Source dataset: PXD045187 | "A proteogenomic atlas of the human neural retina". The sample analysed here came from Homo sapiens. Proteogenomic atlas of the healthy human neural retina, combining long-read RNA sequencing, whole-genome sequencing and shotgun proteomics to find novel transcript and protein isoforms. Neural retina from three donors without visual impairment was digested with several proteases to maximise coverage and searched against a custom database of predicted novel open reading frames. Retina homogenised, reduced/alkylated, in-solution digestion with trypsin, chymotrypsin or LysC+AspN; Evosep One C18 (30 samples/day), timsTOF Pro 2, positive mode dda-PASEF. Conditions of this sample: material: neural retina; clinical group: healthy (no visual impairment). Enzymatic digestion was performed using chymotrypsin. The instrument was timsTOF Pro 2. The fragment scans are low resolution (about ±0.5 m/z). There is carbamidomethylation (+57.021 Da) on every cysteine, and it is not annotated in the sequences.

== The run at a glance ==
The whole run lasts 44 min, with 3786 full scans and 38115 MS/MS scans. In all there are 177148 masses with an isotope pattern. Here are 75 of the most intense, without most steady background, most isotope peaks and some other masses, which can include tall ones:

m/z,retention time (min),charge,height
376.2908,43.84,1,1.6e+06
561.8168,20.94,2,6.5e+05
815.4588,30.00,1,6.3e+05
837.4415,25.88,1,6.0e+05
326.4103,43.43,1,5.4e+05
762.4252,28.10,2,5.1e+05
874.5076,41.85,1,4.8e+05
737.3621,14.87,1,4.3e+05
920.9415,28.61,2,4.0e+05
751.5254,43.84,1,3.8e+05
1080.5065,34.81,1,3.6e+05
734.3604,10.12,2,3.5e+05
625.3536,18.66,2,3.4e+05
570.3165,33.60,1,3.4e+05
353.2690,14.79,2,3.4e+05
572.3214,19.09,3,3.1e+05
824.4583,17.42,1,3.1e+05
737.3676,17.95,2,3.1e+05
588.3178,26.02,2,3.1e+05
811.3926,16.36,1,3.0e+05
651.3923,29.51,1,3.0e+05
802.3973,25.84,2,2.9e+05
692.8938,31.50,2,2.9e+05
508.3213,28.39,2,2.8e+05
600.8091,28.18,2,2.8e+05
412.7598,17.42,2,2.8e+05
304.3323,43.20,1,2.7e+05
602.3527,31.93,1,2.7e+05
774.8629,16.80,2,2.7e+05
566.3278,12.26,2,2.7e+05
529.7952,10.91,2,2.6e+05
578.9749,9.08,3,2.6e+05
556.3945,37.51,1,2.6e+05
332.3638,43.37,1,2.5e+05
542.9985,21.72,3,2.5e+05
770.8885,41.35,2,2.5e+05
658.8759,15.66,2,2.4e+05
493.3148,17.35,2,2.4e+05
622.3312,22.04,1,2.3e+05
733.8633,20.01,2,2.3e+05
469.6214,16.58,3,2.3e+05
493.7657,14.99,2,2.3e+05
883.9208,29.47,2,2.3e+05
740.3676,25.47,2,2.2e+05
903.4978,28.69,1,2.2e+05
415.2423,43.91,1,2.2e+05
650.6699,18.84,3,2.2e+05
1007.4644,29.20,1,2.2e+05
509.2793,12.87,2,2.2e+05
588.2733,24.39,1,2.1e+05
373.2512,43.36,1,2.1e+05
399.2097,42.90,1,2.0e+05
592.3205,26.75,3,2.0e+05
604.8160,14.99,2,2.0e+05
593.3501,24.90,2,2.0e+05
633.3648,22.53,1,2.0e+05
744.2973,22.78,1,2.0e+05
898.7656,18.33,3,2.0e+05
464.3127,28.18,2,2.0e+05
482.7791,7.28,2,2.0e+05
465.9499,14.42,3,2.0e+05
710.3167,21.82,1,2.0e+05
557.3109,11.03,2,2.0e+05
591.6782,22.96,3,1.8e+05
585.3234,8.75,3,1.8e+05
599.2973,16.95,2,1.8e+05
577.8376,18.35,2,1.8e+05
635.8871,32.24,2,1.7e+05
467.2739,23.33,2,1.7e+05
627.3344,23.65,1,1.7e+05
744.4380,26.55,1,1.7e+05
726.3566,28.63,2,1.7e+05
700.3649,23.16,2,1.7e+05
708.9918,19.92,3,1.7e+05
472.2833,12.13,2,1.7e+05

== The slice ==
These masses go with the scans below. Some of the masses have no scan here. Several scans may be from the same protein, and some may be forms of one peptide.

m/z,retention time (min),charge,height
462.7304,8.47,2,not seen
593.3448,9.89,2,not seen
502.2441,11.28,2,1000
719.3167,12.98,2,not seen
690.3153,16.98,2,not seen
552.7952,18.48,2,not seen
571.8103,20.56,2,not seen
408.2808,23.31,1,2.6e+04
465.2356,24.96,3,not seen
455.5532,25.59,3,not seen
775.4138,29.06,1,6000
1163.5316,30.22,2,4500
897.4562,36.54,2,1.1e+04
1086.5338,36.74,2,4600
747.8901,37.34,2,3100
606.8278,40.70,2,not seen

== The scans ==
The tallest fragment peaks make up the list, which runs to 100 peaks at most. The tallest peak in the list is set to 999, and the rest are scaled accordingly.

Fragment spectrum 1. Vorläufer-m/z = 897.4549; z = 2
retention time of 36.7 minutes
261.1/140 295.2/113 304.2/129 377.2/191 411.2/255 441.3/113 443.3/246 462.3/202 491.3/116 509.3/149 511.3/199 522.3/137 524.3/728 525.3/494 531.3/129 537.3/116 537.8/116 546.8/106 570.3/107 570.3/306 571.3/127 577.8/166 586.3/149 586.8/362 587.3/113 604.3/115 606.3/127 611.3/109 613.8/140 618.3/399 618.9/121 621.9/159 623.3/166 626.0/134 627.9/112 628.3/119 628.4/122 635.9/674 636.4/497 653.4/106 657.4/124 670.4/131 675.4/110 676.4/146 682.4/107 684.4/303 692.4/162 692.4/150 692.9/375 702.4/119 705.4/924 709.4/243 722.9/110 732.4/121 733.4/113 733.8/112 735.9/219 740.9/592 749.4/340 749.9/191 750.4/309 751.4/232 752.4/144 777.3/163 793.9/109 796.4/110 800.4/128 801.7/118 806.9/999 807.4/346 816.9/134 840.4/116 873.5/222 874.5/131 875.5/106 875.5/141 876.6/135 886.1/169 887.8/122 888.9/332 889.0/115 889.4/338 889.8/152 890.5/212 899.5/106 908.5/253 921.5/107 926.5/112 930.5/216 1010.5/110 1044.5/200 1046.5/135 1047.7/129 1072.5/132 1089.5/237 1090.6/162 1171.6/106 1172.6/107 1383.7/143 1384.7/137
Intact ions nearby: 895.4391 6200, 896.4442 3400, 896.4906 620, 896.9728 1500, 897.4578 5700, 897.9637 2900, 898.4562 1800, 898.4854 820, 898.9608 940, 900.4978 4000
Peak annotations:
mz,ion
411.2,y(3)
524.3,y(4)
623.3,y(5)
751.4,y(6)
921.5,y(8)
1089.5,y(10)
709.4,y(13)^2
377.2,b(4)
618.3,b(6)
705.4,b(7)
873.5,b(9)
930.5,b(10)
1171.6,b(12)
635.9,b(13)^2
1383.7,b(14)
749.4,b(15)^2
806.9,b(16)^2
606.3,y(5)-NH3
1072.5,y(10)-NH3
462.3,a(5)
888.9,p-H2O^2
752.4,y(6) isotope
874.5,b(9) isotope
1090.6,y(10) isotope
1384.7,b(14) isotope
Rank 1: GFGDLKSPAGLQVLNDY, probability 99%

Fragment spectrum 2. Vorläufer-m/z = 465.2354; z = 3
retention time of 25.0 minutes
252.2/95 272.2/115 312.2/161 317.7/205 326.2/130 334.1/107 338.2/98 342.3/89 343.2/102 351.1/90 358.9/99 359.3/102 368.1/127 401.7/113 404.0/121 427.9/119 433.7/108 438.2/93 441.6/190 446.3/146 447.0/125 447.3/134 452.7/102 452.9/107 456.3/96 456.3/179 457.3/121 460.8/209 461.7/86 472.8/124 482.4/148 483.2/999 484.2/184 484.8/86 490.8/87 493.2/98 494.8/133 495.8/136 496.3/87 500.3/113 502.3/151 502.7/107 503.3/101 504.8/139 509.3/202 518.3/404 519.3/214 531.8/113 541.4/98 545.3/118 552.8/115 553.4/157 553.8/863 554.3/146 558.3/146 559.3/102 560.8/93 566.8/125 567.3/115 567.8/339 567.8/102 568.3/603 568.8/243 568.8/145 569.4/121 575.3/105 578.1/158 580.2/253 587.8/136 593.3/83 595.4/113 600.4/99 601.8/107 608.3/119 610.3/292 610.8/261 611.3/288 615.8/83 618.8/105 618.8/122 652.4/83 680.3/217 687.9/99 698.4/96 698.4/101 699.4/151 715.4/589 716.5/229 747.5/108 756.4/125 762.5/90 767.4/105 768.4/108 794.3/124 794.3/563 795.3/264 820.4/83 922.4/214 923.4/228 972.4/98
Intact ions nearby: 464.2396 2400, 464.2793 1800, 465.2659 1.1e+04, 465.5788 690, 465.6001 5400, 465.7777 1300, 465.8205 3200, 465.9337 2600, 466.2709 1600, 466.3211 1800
Peak annotations: none
Rank 1: none found

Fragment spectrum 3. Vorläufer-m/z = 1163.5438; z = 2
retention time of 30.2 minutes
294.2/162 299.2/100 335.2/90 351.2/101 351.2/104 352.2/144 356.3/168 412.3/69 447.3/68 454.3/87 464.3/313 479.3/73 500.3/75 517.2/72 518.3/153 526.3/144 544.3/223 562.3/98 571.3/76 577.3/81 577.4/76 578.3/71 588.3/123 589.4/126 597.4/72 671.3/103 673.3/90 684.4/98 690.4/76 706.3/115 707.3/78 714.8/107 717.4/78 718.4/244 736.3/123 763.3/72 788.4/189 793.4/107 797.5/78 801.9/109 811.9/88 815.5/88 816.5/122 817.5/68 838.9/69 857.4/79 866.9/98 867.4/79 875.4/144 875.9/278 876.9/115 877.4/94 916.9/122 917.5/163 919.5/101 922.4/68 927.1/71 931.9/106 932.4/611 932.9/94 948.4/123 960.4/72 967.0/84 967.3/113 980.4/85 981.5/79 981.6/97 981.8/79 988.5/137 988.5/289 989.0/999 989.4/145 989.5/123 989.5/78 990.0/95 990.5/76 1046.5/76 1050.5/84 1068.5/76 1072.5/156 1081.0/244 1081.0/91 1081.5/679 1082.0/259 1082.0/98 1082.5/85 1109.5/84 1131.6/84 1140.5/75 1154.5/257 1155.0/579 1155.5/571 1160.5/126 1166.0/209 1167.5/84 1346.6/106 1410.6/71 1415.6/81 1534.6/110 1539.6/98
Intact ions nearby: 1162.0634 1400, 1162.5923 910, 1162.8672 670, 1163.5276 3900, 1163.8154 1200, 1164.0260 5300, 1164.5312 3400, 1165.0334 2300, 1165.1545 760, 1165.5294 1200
Peak annotations:
mz,ion
294.2,y(2)
351.2,y(3)
464.3,y(4)
577.3,y(5)
706.3,y(6)
793.4,y(7)
981.6,y(9)
1109.5,y(10)
1410.6,y(13)
356.3,b(3)
588.3,b(5)
717.4,b(6)
788.4,b(7)
1160.5,b(10)
932.4,b(17)^2
989.0,b(18)^2
1081.5,b(20)^2
447.3,y(4)-NH3
877.4,y(8)-NH3
571.3,b(5)-NH3
1415.6,b(13)-NH3
1154.5,p-H2O^2
1155.5,p-NH3^2
Rank 1: LNKMTEAQEDGQSTSELIGQF, probability 99%

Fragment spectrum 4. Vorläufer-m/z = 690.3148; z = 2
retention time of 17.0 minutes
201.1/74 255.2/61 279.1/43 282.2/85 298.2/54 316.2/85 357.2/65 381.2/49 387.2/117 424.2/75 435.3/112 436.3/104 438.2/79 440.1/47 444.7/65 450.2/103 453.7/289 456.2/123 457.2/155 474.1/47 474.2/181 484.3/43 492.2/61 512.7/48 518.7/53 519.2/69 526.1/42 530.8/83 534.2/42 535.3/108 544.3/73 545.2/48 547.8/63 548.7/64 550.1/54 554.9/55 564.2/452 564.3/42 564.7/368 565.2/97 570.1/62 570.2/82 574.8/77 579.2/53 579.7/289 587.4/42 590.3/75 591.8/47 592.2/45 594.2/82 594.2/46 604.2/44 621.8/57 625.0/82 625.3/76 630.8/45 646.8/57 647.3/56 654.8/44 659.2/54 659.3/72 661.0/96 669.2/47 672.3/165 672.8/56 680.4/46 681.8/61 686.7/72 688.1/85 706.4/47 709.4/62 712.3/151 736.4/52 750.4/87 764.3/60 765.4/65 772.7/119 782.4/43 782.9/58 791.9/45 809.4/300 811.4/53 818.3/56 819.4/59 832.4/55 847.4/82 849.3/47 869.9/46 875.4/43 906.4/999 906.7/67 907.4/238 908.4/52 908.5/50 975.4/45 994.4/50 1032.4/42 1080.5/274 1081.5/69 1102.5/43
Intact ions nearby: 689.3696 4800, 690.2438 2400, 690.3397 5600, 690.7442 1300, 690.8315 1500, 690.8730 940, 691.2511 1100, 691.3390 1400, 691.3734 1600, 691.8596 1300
Peak annotations:
mz,ion
316.2,y(2)
544.3,y(4)
712.3,y(6)
809.4,y(7)
906.4,y(8)
453.7,y(8)^2
1080.5,y(10)
201.1,b(2)
387.2,b(4)
474.2,b(5)
765.4,b(8)
282.2,b(3)-H2O
456.2,b(5)-H2O
457.2,b(5)-NH3
1081.5,y(10) isotope
Rank 1: EAVSSPPPADLCH, probability 99%

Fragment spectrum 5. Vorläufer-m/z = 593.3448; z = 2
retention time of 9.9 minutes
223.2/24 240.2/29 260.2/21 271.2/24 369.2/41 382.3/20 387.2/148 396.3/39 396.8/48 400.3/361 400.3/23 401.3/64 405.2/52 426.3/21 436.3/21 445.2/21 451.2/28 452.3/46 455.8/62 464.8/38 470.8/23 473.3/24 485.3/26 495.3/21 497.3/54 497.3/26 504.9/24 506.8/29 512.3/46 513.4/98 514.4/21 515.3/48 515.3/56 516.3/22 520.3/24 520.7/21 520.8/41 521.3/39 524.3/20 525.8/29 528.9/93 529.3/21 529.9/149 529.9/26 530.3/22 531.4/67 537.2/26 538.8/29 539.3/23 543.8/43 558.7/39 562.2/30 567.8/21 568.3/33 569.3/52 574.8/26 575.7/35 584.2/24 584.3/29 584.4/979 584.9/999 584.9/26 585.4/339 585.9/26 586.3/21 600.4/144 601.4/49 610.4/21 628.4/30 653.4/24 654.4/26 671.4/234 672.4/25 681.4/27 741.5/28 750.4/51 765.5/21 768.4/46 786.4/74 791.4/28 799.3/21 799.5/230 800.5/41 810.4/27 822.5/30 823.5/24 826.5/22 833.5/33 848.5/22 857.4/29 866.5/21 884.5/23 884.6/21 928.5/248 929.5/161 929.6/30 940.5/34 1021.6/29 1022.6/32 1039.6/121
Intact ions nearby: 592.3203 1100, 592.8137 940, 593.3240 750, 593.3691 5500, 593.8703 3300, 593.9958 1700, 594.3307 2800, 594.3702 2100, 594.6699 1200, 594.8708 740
Peak annotations:
mz,ion
400.3,y(4)
513.4,y(5)
600.4,y(6)
671.4,y(7)
799.5,y(8)
928.5,y(9)
528.9,y(10)^2
387.2,b(3)
515.3,b(4)
786.4,b(7)
940.5,b(9)
1039.6,b(10)
382.3,y(4)-H2O
653.4,y(7)-H2O
654.4,y(7)-NH3
240.2,b(2)-H2O
369.2,b(3)-H2O
497.3,b(4)-H2O
568.3,b(5)-H2O
569.3,b(5)-NH3
768.4,b(7)-H2O
866.5,b(8)-NH3
1021.6,b(10)-H2O
1022.6,b(10)-NH3
584.4,p-H2O^2
514.4,y(5) isotope
516.3,b(4) isotope
601.4,y(6) isotope
672.4,y(7) isotope
800.5,y(8) isotope
929.5,y(9) isotope
Rank 1: EKEKASLPGVK, probability 99%

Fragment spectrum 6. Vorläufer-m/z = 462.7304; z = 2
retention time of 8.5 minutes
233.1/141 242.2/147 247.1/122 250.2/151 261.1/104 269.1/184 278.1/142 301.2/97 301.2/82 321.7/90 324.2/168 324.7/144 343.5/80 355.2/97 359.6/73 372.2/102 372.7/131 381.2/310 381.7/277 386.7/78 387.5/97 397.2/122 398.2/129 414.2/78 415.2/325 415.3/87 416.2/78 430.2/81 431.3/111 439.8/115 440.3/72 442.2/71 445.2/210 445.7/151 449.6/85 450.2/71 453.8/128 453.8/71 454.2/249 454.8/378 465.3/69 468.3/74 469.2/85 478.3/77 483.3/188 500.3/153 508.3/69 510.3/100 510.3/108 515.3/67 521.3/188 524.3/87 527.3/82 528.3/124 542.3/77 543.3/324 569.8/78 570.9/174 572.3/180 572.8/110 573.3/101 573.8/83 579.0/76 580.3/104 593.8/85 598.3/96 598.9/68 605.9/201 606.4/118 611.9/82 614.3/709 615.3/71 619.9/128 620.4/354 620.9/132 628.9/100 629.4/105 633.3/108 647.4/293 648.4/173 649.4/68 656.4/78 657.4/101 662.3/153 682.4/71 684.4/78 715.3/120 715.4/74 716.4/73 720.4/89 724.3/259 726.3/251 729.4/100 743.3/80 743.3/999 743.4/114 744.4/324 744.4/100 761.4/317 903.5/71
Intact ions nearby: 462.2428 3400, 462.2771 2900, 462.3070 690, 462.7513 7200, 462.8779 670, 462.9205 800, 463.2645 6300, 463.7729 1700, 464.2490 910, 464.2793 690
Peak annotations:
mz,ion
269.1,y(2)
397.2,y(3)
510.3,y(4)
647.4,y(5)
761.4,y(6)
381.2,y(6)^2
278.1,b(2)
415.2,b(3)
528.3,b(4)
656.4,b(5)
743.3,b(6)
629.4,y(5)-H2O
261.1,b(2)-NH3
398.2,b(3)-NH3
726.3,b(6)-NH3
250.2,a(2)
715.4,a(6)
453.8,p-H2O^2
Rank 1: YNHIKSY, probability 99%

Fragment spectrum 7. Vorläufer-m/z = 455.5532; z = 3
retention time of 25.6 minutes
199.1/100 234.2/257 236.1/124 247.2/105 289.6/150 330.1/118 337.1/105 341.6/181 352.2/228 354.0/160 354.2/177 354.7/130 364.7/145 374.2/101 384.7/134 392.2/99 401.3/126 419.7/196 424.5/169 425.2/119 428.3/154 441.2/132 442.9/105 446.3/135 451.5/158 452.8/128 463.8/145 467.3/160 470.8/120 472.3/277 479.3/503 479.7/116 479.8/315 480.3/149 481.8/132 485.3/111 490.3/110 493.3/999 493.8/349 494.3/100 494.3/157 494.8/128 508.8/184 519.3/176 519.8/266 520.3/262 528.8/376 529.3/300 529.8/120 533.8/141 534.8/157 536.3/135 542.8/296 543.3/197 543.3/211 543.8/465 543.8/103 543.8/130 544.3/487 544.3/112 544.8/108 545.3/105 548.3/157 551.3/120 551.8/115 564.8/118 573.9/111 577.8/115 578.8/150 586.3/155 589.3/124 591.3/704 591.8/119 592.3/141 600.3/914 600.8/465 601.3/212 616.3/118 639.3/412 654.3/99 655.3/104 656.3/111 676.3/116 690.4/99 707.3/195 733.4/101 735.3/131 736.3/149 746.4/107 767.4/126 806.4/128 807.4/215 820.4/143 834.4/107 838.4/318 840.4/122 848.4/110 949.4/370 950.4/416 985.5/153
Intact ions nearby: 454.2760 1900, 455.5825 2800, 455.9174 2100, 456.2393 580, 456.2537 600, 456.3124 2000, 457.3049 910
Peak annotations:
mz,ion
352.2,b(3)
467.3,b(4)
639.3,b(6)
767.4,b(7)
838.4,b(8)
419.7,b(8)^2
985.5,b(9)
493.3,b(9)^2
542.8,b(10)^2
600.3,b(11)^2
591.3,b(11)-H2O^2
Rank 1: LHTDGDKAFVDF, probability 99%

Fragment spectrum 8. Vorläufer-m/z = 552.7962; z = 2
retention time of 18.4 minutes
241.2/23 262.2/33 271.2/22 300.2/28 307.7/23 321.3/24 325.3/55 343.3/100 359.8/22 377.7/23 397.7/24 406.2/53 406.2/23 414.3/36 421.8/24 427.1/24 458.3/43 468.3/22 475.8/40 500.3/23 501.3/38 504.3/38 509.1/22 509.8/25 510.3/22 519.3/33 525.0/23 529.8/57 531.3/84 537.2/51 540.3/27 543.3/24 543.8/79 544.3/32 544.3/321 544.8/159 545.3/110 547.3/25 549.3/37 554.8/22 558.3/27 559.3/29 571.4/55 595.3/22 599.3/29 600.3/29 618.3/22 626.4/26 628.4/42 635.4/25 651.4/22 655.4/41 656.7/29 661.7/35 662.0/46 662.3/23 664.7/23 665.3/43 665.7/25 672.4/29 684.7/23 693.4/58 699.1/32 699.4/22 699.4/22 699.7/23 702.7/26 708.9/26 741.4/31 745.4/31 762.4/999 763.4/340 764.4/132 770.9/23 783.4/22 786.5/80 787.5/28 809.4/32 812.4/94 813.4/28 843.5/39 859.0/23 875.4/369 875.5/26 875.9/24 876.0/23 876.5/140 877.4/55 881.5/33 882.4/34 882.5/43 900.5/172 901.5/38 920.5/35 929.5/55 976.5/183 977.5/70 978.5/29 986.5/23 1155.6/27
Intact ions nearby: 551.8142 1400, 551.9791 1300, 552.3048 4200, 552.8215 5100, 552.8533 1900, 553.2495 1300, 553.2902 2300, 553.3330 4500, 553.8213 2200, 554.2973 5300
Peak annotations:
mz,ion
262.2,y(2)
406.2,y(4)
537.2,y(5)
665.3,y(6)
762.4,y(7)
875.4,y(8)
976.5,y(9)
343.3,b(3)
699.4,b(6)
786.5,b(7)
843.5,b(8)
900.5,b(9)
745.4,y(7)-NH3
325.3,b(3)-H2O
882.5,b(9)-H2O
763.4,y(7) isotope
787.5,b(7) isotope
901.5,b(9) isotope
977.5,y(9) isotope
Rank 1: KTLPKMSGGW, probability 99%

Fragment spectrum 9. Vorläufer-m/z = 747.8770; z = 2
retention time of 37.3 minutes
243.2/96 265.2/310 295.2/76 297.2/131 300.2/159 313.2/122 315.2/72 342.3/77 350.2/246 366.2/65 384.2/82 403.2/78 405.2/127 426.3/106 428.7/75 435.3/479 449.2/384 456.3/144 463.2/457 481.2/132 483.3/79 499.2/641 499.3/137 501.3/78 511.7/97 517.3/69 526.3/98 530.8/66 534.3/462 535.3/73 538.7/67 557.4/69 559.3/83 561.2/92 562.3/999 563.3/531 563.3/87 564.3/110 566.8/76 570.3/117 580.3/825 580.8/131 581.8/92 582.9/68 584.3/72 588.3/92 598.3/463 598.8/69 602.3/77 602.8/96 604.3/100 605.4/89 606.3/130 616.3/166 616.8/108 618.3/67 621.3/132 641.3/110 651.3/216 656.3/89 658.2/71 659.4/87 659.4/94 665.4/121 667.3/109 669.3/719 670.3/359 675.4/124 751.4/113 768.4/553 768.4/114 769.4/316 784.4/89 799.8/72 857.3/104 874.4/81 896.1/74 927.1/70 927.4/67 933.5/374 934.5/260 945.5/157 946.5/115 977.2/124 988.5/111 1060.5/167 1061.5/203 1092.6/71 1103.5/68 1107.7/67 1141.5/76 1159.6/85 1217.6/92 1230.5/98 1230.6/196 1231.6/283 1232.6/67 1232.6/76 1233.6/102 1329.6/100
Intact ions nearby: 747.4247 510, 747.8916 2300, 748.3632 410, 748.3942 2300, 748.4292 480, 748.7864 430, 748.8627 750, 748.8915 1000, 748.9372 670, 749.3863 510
Peak annotations:
mz,ion
265.2,y(2)
435.3,y(4)
621.3,y(6)
933.5,y(9)
243.2,b(2)
300.2,b(3)
463.2,b(4)
562.3,b(5)
659.4,b(6)
874.4,b(8)
945.5,b(9)
1060.5,b(10)
1159.6,b(11)
1230.6,b(12)
1329.6,b(13)
641.3,b(6)-H2O
927.4,b(9)-H2O
1141.5,b(11)-H2O
534.3,a(5)
934.5,y(9) isotope
946.5,b(9) isotope
Rank 1: IEGYVPSQADVAVF, probability 99%

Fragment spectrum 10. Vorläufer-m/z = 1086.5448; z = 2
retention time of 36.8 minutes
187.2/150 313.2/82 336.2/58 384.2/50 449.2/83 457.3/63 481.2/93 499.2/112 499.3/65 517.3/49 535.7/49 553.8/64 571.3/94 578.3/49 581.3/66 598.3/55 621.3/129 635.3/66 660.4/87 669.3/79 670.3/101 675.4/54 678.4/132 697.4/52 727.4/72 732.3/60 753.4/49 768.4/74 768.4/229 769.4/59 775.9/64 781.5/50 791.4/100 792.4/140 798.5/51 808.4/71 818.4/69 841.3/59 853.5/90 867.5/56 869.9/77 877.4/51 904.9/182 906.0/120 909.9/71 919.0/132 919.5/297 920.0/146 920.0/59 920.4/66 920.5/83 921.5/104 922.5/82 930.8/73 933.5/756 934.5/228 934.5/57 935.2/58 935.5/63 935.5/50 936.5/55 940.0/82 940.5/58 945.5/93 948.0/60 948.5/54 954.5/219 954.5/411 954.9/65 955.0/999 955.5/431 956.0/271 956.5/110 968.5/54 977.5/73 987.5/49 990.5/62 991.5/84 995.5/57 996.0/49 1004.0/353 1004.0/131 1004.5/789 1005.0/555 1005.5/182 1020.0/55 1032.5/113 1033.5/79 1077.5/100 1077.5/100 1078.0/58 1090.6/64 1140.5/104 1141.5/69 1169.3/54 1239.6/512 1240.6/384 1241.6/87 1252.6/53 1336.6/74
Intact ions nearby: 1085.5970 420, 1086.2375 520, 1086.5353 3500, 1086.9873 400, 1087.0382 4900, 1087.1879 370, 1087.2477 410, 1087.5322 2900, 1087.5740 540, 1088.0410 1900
Compared with scan 9, this peptide measures about 677.34 Da heavier. Shared peaks include scan 9's y(6) and y(9). Moved by the same mass: that scan's b(2) to 920.5 (b(8) here), b(3) to 977.5 (b(9) here), b(4) to 1140.5 (b(10) here), b(5) to 1239.6 (b(11) here), b(6) to 1336.6 (b(12) here).
Peak annotations:
mz,ion
336.2,y(3)
621.3,y(6)
933.5,y(9)
1032.5,y(10)
1252.6,y(12)
678.4,b(6)
791.4,b(7)
920.5,b(8)
977.5,b(9)
1140.5,b(10)
1239.6,b(11)
1336.6,b(12)
919.0,b(17)^2
954.5,b(18)^2
1004.5,b(19)^2
732.3,y(7)-NH3
818.4,y(8)-H2O
660.4,b(6)-H2O
1077.5,p-H2O^2
934.5,y(9) isotope
1033.5,y(10) isotope
1141.5,b(10) isotope
1240.6,b(11) isotope
Rank 1: LADKSYIEGYVPSQADVAVF, probability 99%

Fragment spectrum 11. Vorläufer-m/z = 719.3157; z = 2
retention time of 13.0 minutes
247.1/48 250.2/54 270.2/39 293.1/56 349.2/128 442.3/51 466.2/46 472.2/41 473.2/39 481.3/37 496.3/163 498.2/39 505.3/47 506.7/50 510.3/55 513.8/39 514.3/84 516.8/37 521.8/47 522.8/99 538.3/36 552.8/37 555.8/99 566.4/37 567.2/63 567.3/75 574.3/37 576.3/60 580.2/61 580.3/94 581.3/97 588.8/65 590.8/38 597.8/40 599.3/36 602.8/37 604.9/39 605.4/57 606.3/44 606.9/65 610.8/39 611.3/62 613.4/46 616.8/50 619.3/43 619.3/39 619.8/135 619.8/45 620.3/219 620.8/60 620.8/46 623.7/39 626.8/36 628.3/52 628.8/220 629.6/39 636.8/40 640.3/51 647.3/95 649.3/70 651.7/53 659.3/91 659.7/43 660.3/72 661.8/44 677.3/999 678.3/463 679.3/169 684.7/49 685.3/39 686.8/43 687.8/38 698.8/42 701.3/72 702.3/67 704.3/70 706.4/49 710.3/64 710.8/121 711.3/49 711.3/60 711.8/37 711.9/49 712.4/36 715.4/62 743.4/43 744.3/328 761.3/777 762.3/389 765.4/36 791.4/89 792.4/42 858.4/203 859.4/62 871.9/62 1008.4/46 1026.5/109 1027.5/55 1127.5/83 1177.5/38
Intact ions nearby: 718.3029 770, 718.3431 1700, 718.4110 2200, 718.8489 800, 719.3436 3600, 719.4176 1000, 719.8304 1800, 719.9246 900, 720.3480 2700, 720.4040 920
Peak annotations:
mz,ion
580.3,y(5)
677.3,y(6)
791.4,y(7)
576.3,b(5)
647.3,b(6)
761.3,b(7)
858.4,b(8)
1026.5,b(10)
1127.5,b(11)
628.8,b(12)^2
293.1,y(2)-H2O
659.3,y(6)-H2O
743.4,b(7)-H2O
744.3,b(7)-NH3
1008.4,b(10)-H2O
678.3,y(6) isotope
762.3,b(7) isotope
792.4,y(7) isotope
859.4,b(8) isotope
1027.5,b(10) isotope
Rank 1: TCKADANPPATEY, probability 99%

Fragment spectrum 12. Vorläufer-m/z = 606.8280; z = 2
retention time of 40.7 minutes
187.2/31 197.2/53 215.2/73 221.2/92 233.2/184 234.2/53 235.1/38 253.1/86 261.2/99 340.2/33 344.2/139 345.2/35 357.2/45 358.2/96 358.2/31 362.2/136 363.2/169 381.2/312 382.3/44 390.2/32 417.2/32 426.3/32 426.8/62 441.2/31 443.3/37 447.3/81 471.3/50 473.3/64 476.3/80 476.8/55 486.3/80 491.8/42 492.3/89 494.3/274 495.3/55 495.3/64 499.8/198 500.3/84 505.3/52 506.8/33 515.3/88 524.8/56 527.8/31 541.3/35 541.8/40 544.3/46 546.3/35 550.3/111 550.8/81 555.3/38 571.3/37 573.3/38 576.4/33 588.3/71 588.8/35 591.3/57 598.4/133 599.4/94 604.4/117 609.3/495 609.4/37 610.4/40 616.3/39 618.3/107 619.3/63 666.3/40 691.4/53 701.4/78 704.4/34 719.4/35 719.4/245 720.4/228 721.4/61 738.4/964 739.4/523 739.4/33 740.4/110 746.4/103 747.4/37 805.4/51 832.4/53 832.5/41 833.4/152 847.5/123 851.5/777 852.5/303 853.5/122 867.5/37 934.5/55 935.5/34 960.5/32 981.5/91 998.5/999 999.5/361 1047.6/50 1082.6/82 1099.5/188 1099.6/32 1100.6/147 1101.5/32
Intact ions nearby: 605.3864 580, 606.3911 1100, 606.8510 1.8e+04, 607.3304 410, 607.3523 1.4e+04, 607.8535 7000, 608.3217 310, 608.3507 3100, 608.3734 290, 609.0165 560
Peak annotations:
mz,ion
253.1,y(2)
381.2,y(3)
494.3,y(4)
609.3,y(5)
738.4,y(6)
851.5,y(7)
998.5,y(8)
499.8,y(8)^2
1099.5,y(9)
550.3,y(9)^2
215.2,b(2)
362.2,b(3)
604.4,b(5)
719.4,b(6)
832.4,b(7)
960.5,b(8)
1047.6,b(9)
363.2,y(3)-H2O
476.3,y(4)-H2O
591.3,y(5)-H2O
833.4,y(7)-H2O
981.5,y(8)-NH3
1082.6,y(9)-NH3
197.2,b(2)-H2O
344.2,b(3)-H2O
701.4,b(6)-H2O
187.2,a(2)
447.3,a(4)
576.4,a(5)
691.4,a(6)
382.3,y(3) isotope
495.3,y(4) isotope
739.4,y(6) isotope
852.5,y(7) isotope
999.5,y(8) isotope
Rank 1: ITFLEDLKSF, probability 99%

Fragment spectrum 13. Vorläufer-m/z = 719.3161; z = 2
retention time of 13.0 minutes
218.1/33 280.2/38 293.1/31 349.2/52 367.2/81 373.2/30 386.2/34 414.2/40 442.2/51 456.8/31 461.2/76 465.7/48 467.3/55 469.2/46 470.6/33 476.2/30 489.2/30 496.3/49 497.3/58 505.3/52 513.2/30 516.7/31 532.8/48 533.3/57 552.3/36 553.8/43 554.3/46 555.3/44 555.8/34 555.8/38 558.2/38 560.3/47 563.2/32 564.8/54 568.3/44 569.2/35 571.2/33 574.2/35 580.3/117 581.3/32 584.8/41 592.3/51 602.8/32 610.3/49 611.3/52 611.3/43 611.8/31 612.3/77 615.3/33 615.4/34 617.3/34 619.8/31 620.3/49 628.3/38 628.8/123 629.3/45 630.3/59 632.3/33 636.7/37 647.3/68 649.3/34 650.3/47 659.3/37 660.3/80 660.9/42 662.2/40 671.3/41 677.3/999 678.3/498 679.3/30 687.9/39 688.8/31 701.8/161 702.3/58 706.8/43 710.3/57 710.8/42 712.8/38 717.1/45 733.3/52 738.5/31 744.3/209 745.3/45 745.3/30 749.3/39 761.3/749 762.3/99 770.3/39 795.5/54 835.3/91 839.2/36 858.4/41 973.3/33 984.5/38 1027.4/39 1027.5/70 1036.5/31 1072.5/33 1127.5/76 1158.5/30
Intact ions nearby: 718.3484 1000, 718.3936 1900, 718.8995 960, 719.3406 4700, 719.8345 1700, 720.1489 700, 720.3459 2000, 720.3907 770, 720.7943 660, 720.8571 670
Same precursor as scan 11 and at about the same time. Recurring here: scan 11's b(6), b(7), b(8), b(11), b(12)^2, y(5) and y(6).
Peak annotations:
mz,ion
580.3,y(5)
677.3,y(6)
461.2,b(4)
647.3,b(6)
761.3,b(7)
858.4,b(8)
1127.5,b(11)
628.8,b(12)^2
293.1,y(2)-H2O
659.3,y(6)-H2O
1158.5,y(11)-H2O
373.2,b(3)-NH3
558.2,b(5)-H2O
629.3,b(6)-H2O
630.3,b(6)-NH3
744.3,b(7)-NH3
581.3,y(5) isotope
678.3,y(6) isotope
745.3,b(7)-NH3 isotope
762.3,b(7) isotope
Rank 1: TCKADANPPATEY, probability 99%

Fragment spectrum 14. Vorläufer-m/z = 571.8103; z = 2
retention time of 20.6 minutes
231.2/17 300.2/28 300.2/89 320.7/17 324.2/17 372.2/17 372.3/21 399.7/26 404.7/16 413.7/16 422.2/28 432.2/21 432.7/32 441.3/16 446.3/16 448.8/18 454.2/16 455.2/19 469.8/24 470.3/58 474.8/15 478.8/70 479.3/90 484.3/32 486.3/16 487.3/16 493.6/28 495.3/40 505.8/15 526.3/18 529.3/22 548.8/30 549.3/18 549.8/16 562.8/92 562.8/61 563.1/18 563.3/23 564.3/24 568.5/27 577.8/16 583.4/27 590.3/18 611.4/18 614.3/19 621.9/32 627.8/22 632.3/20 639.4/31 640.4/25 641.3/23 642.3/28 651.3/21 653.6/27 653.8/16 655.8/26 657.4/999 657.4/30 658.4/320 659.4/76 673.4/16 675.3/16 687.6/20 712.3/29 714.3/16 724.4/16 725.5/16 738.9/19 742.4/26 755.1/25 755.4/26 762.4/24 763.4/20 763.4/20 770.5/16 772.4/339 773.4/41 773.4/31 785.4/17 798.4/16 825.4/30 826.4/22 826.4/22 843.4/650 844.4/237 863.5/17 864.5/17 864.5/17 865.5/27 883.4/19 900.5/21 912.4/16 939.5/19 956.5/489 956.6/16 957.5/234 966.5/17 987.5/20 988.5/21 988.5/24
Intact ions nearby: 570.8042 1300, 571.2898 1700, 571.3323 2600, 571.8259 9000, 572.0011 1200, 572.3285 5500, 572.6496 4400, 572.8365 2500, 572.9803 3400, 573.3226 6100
Peak annotations:
mz,ion
657.4,y(6)
772.4,y(7)
843.4,y(8)
422.2,y(8)^2
956.5,y(9)
478.8,y(9)^2
300.2,b(3)
583.4,b(6)
639.4,y(6)-H2O
755.4,y(7)-NH3
825.4,y(8)-H2O
562.8,p-H2O^2
773.4,y(7) isotope
844.4,y(8) isotope
Rank 1: SVIADPRGNTL, probability 99%

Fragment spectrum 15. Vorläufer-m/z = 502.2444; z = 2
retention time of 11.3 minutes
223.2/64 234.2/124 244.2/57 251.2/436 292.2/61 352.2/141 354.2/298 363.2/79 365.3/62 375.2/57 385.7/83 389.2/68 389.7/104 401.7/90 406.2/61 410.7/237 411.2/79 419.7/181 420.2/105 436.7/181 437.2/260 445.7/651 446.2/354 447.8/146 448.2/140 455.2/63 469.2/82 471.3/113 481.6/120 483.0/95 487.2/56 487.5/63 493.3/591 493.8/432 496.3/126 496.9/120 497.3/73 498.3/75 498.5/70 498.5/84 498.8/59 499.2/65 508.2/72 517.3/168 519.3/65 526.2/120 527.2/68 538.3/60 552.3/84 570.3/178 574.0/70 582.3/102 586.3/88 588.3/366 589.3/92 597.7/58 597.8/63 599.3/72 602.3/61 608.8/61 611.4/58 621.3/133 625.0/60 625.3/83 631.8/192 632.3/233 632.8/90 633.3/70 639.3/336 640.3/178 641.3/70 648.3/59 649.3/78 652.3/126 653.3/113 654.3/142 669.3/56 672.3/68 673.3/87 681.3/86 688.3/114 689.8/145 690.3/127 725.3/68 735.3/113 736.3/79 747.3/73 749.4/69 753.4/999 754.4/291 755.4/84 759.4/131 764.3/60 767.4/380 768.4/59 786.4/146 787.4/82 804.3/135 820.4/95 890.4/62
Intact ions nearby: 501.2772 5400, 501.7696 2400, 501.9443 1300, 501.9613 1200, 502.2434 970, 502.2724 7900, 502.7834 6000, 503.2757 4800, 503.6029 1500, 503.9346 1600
Against scan 7, this peptide measures about 361.16 Da lighter. Recurring here: scan 7's b(3), b(6) and b(7).
Peak annotations:
mz,ion
365.3,y(3)
652.3,y(6)
753.4,y(7)
890.4,y(8)
445.7,y(8)^2
251.2,b(2)
352.2,b(3)
639.3,b(6)
767.4,b(7)
519.3,y(5)-H2O
735.3,y(7)-H2O
621.3,b(6)-H2O
749.4,b(7)-H2O
820.4,b(8)-H2O
223.2,a(2)
493.3,p-H2O^2
640.3,b(6) isotope
754.4,y(7) isotope
768.4,b(7) isotope
Rank 1: LHTDGDKAF, probability 99%

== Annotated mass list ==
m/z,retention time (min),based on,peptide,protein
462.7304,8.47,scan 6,YNHIKSY,EEF1B2
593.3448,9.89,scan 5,EKEKASLPGVK,EEF1B2
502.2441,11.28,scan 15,LHTDGDKAF,C1QBP
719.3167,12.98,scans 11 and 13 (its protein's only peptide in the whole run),TCKADANPPATEY,NECTIN1 (rests on one peptide)
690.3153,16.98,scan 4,EAVSSPPPADLCH,EEF1B2
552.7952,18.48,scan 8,KTLPKMSGGW,C1QBP
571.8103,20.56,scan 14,SVIADPRGNTL,HSP90B1
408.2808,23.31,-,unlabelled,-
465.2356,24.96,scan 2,unlabelled,-
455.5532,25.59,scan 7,LHTDGDKAFVDF,C1QBP
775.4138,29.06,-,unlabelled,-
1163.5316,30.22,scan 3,LNKMTEAQEDGQSTSELIGQF,HSP90B1
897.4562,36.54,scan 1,GFGDLKSPAGLQVLNDY,EEF1B2
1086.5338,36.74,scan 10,LADKSYIEGYVPSQADVAVF,EEF1B2
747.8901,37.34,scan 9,IEGYVPSQADVAVF,EEF1B2
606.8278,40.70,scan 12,ITFLEDLKSF,C1QBP

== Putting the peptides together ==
- Scans 1, 4, 5, 6, 9 and 10: 6 peptides of Elongation factor 1-beta (EEF1B2, P24534). These scans cover residues 2-51 and 56-73 of its 225 residues.
- Scans 3 and 14: 2 peptides of Endoplasmin (HSP90B1, P14625). These scans cover residues 175-195 and 231-241 of its 803 residues.
- Scans 7, 8, 12 and 15: 4 peptides of Complement component 1 Q subcomponent-binding protein, mitochondrial (C1QBP, Q07021). These scans cover residues 74-85, 100-109 and 269-278 of its 282 residues.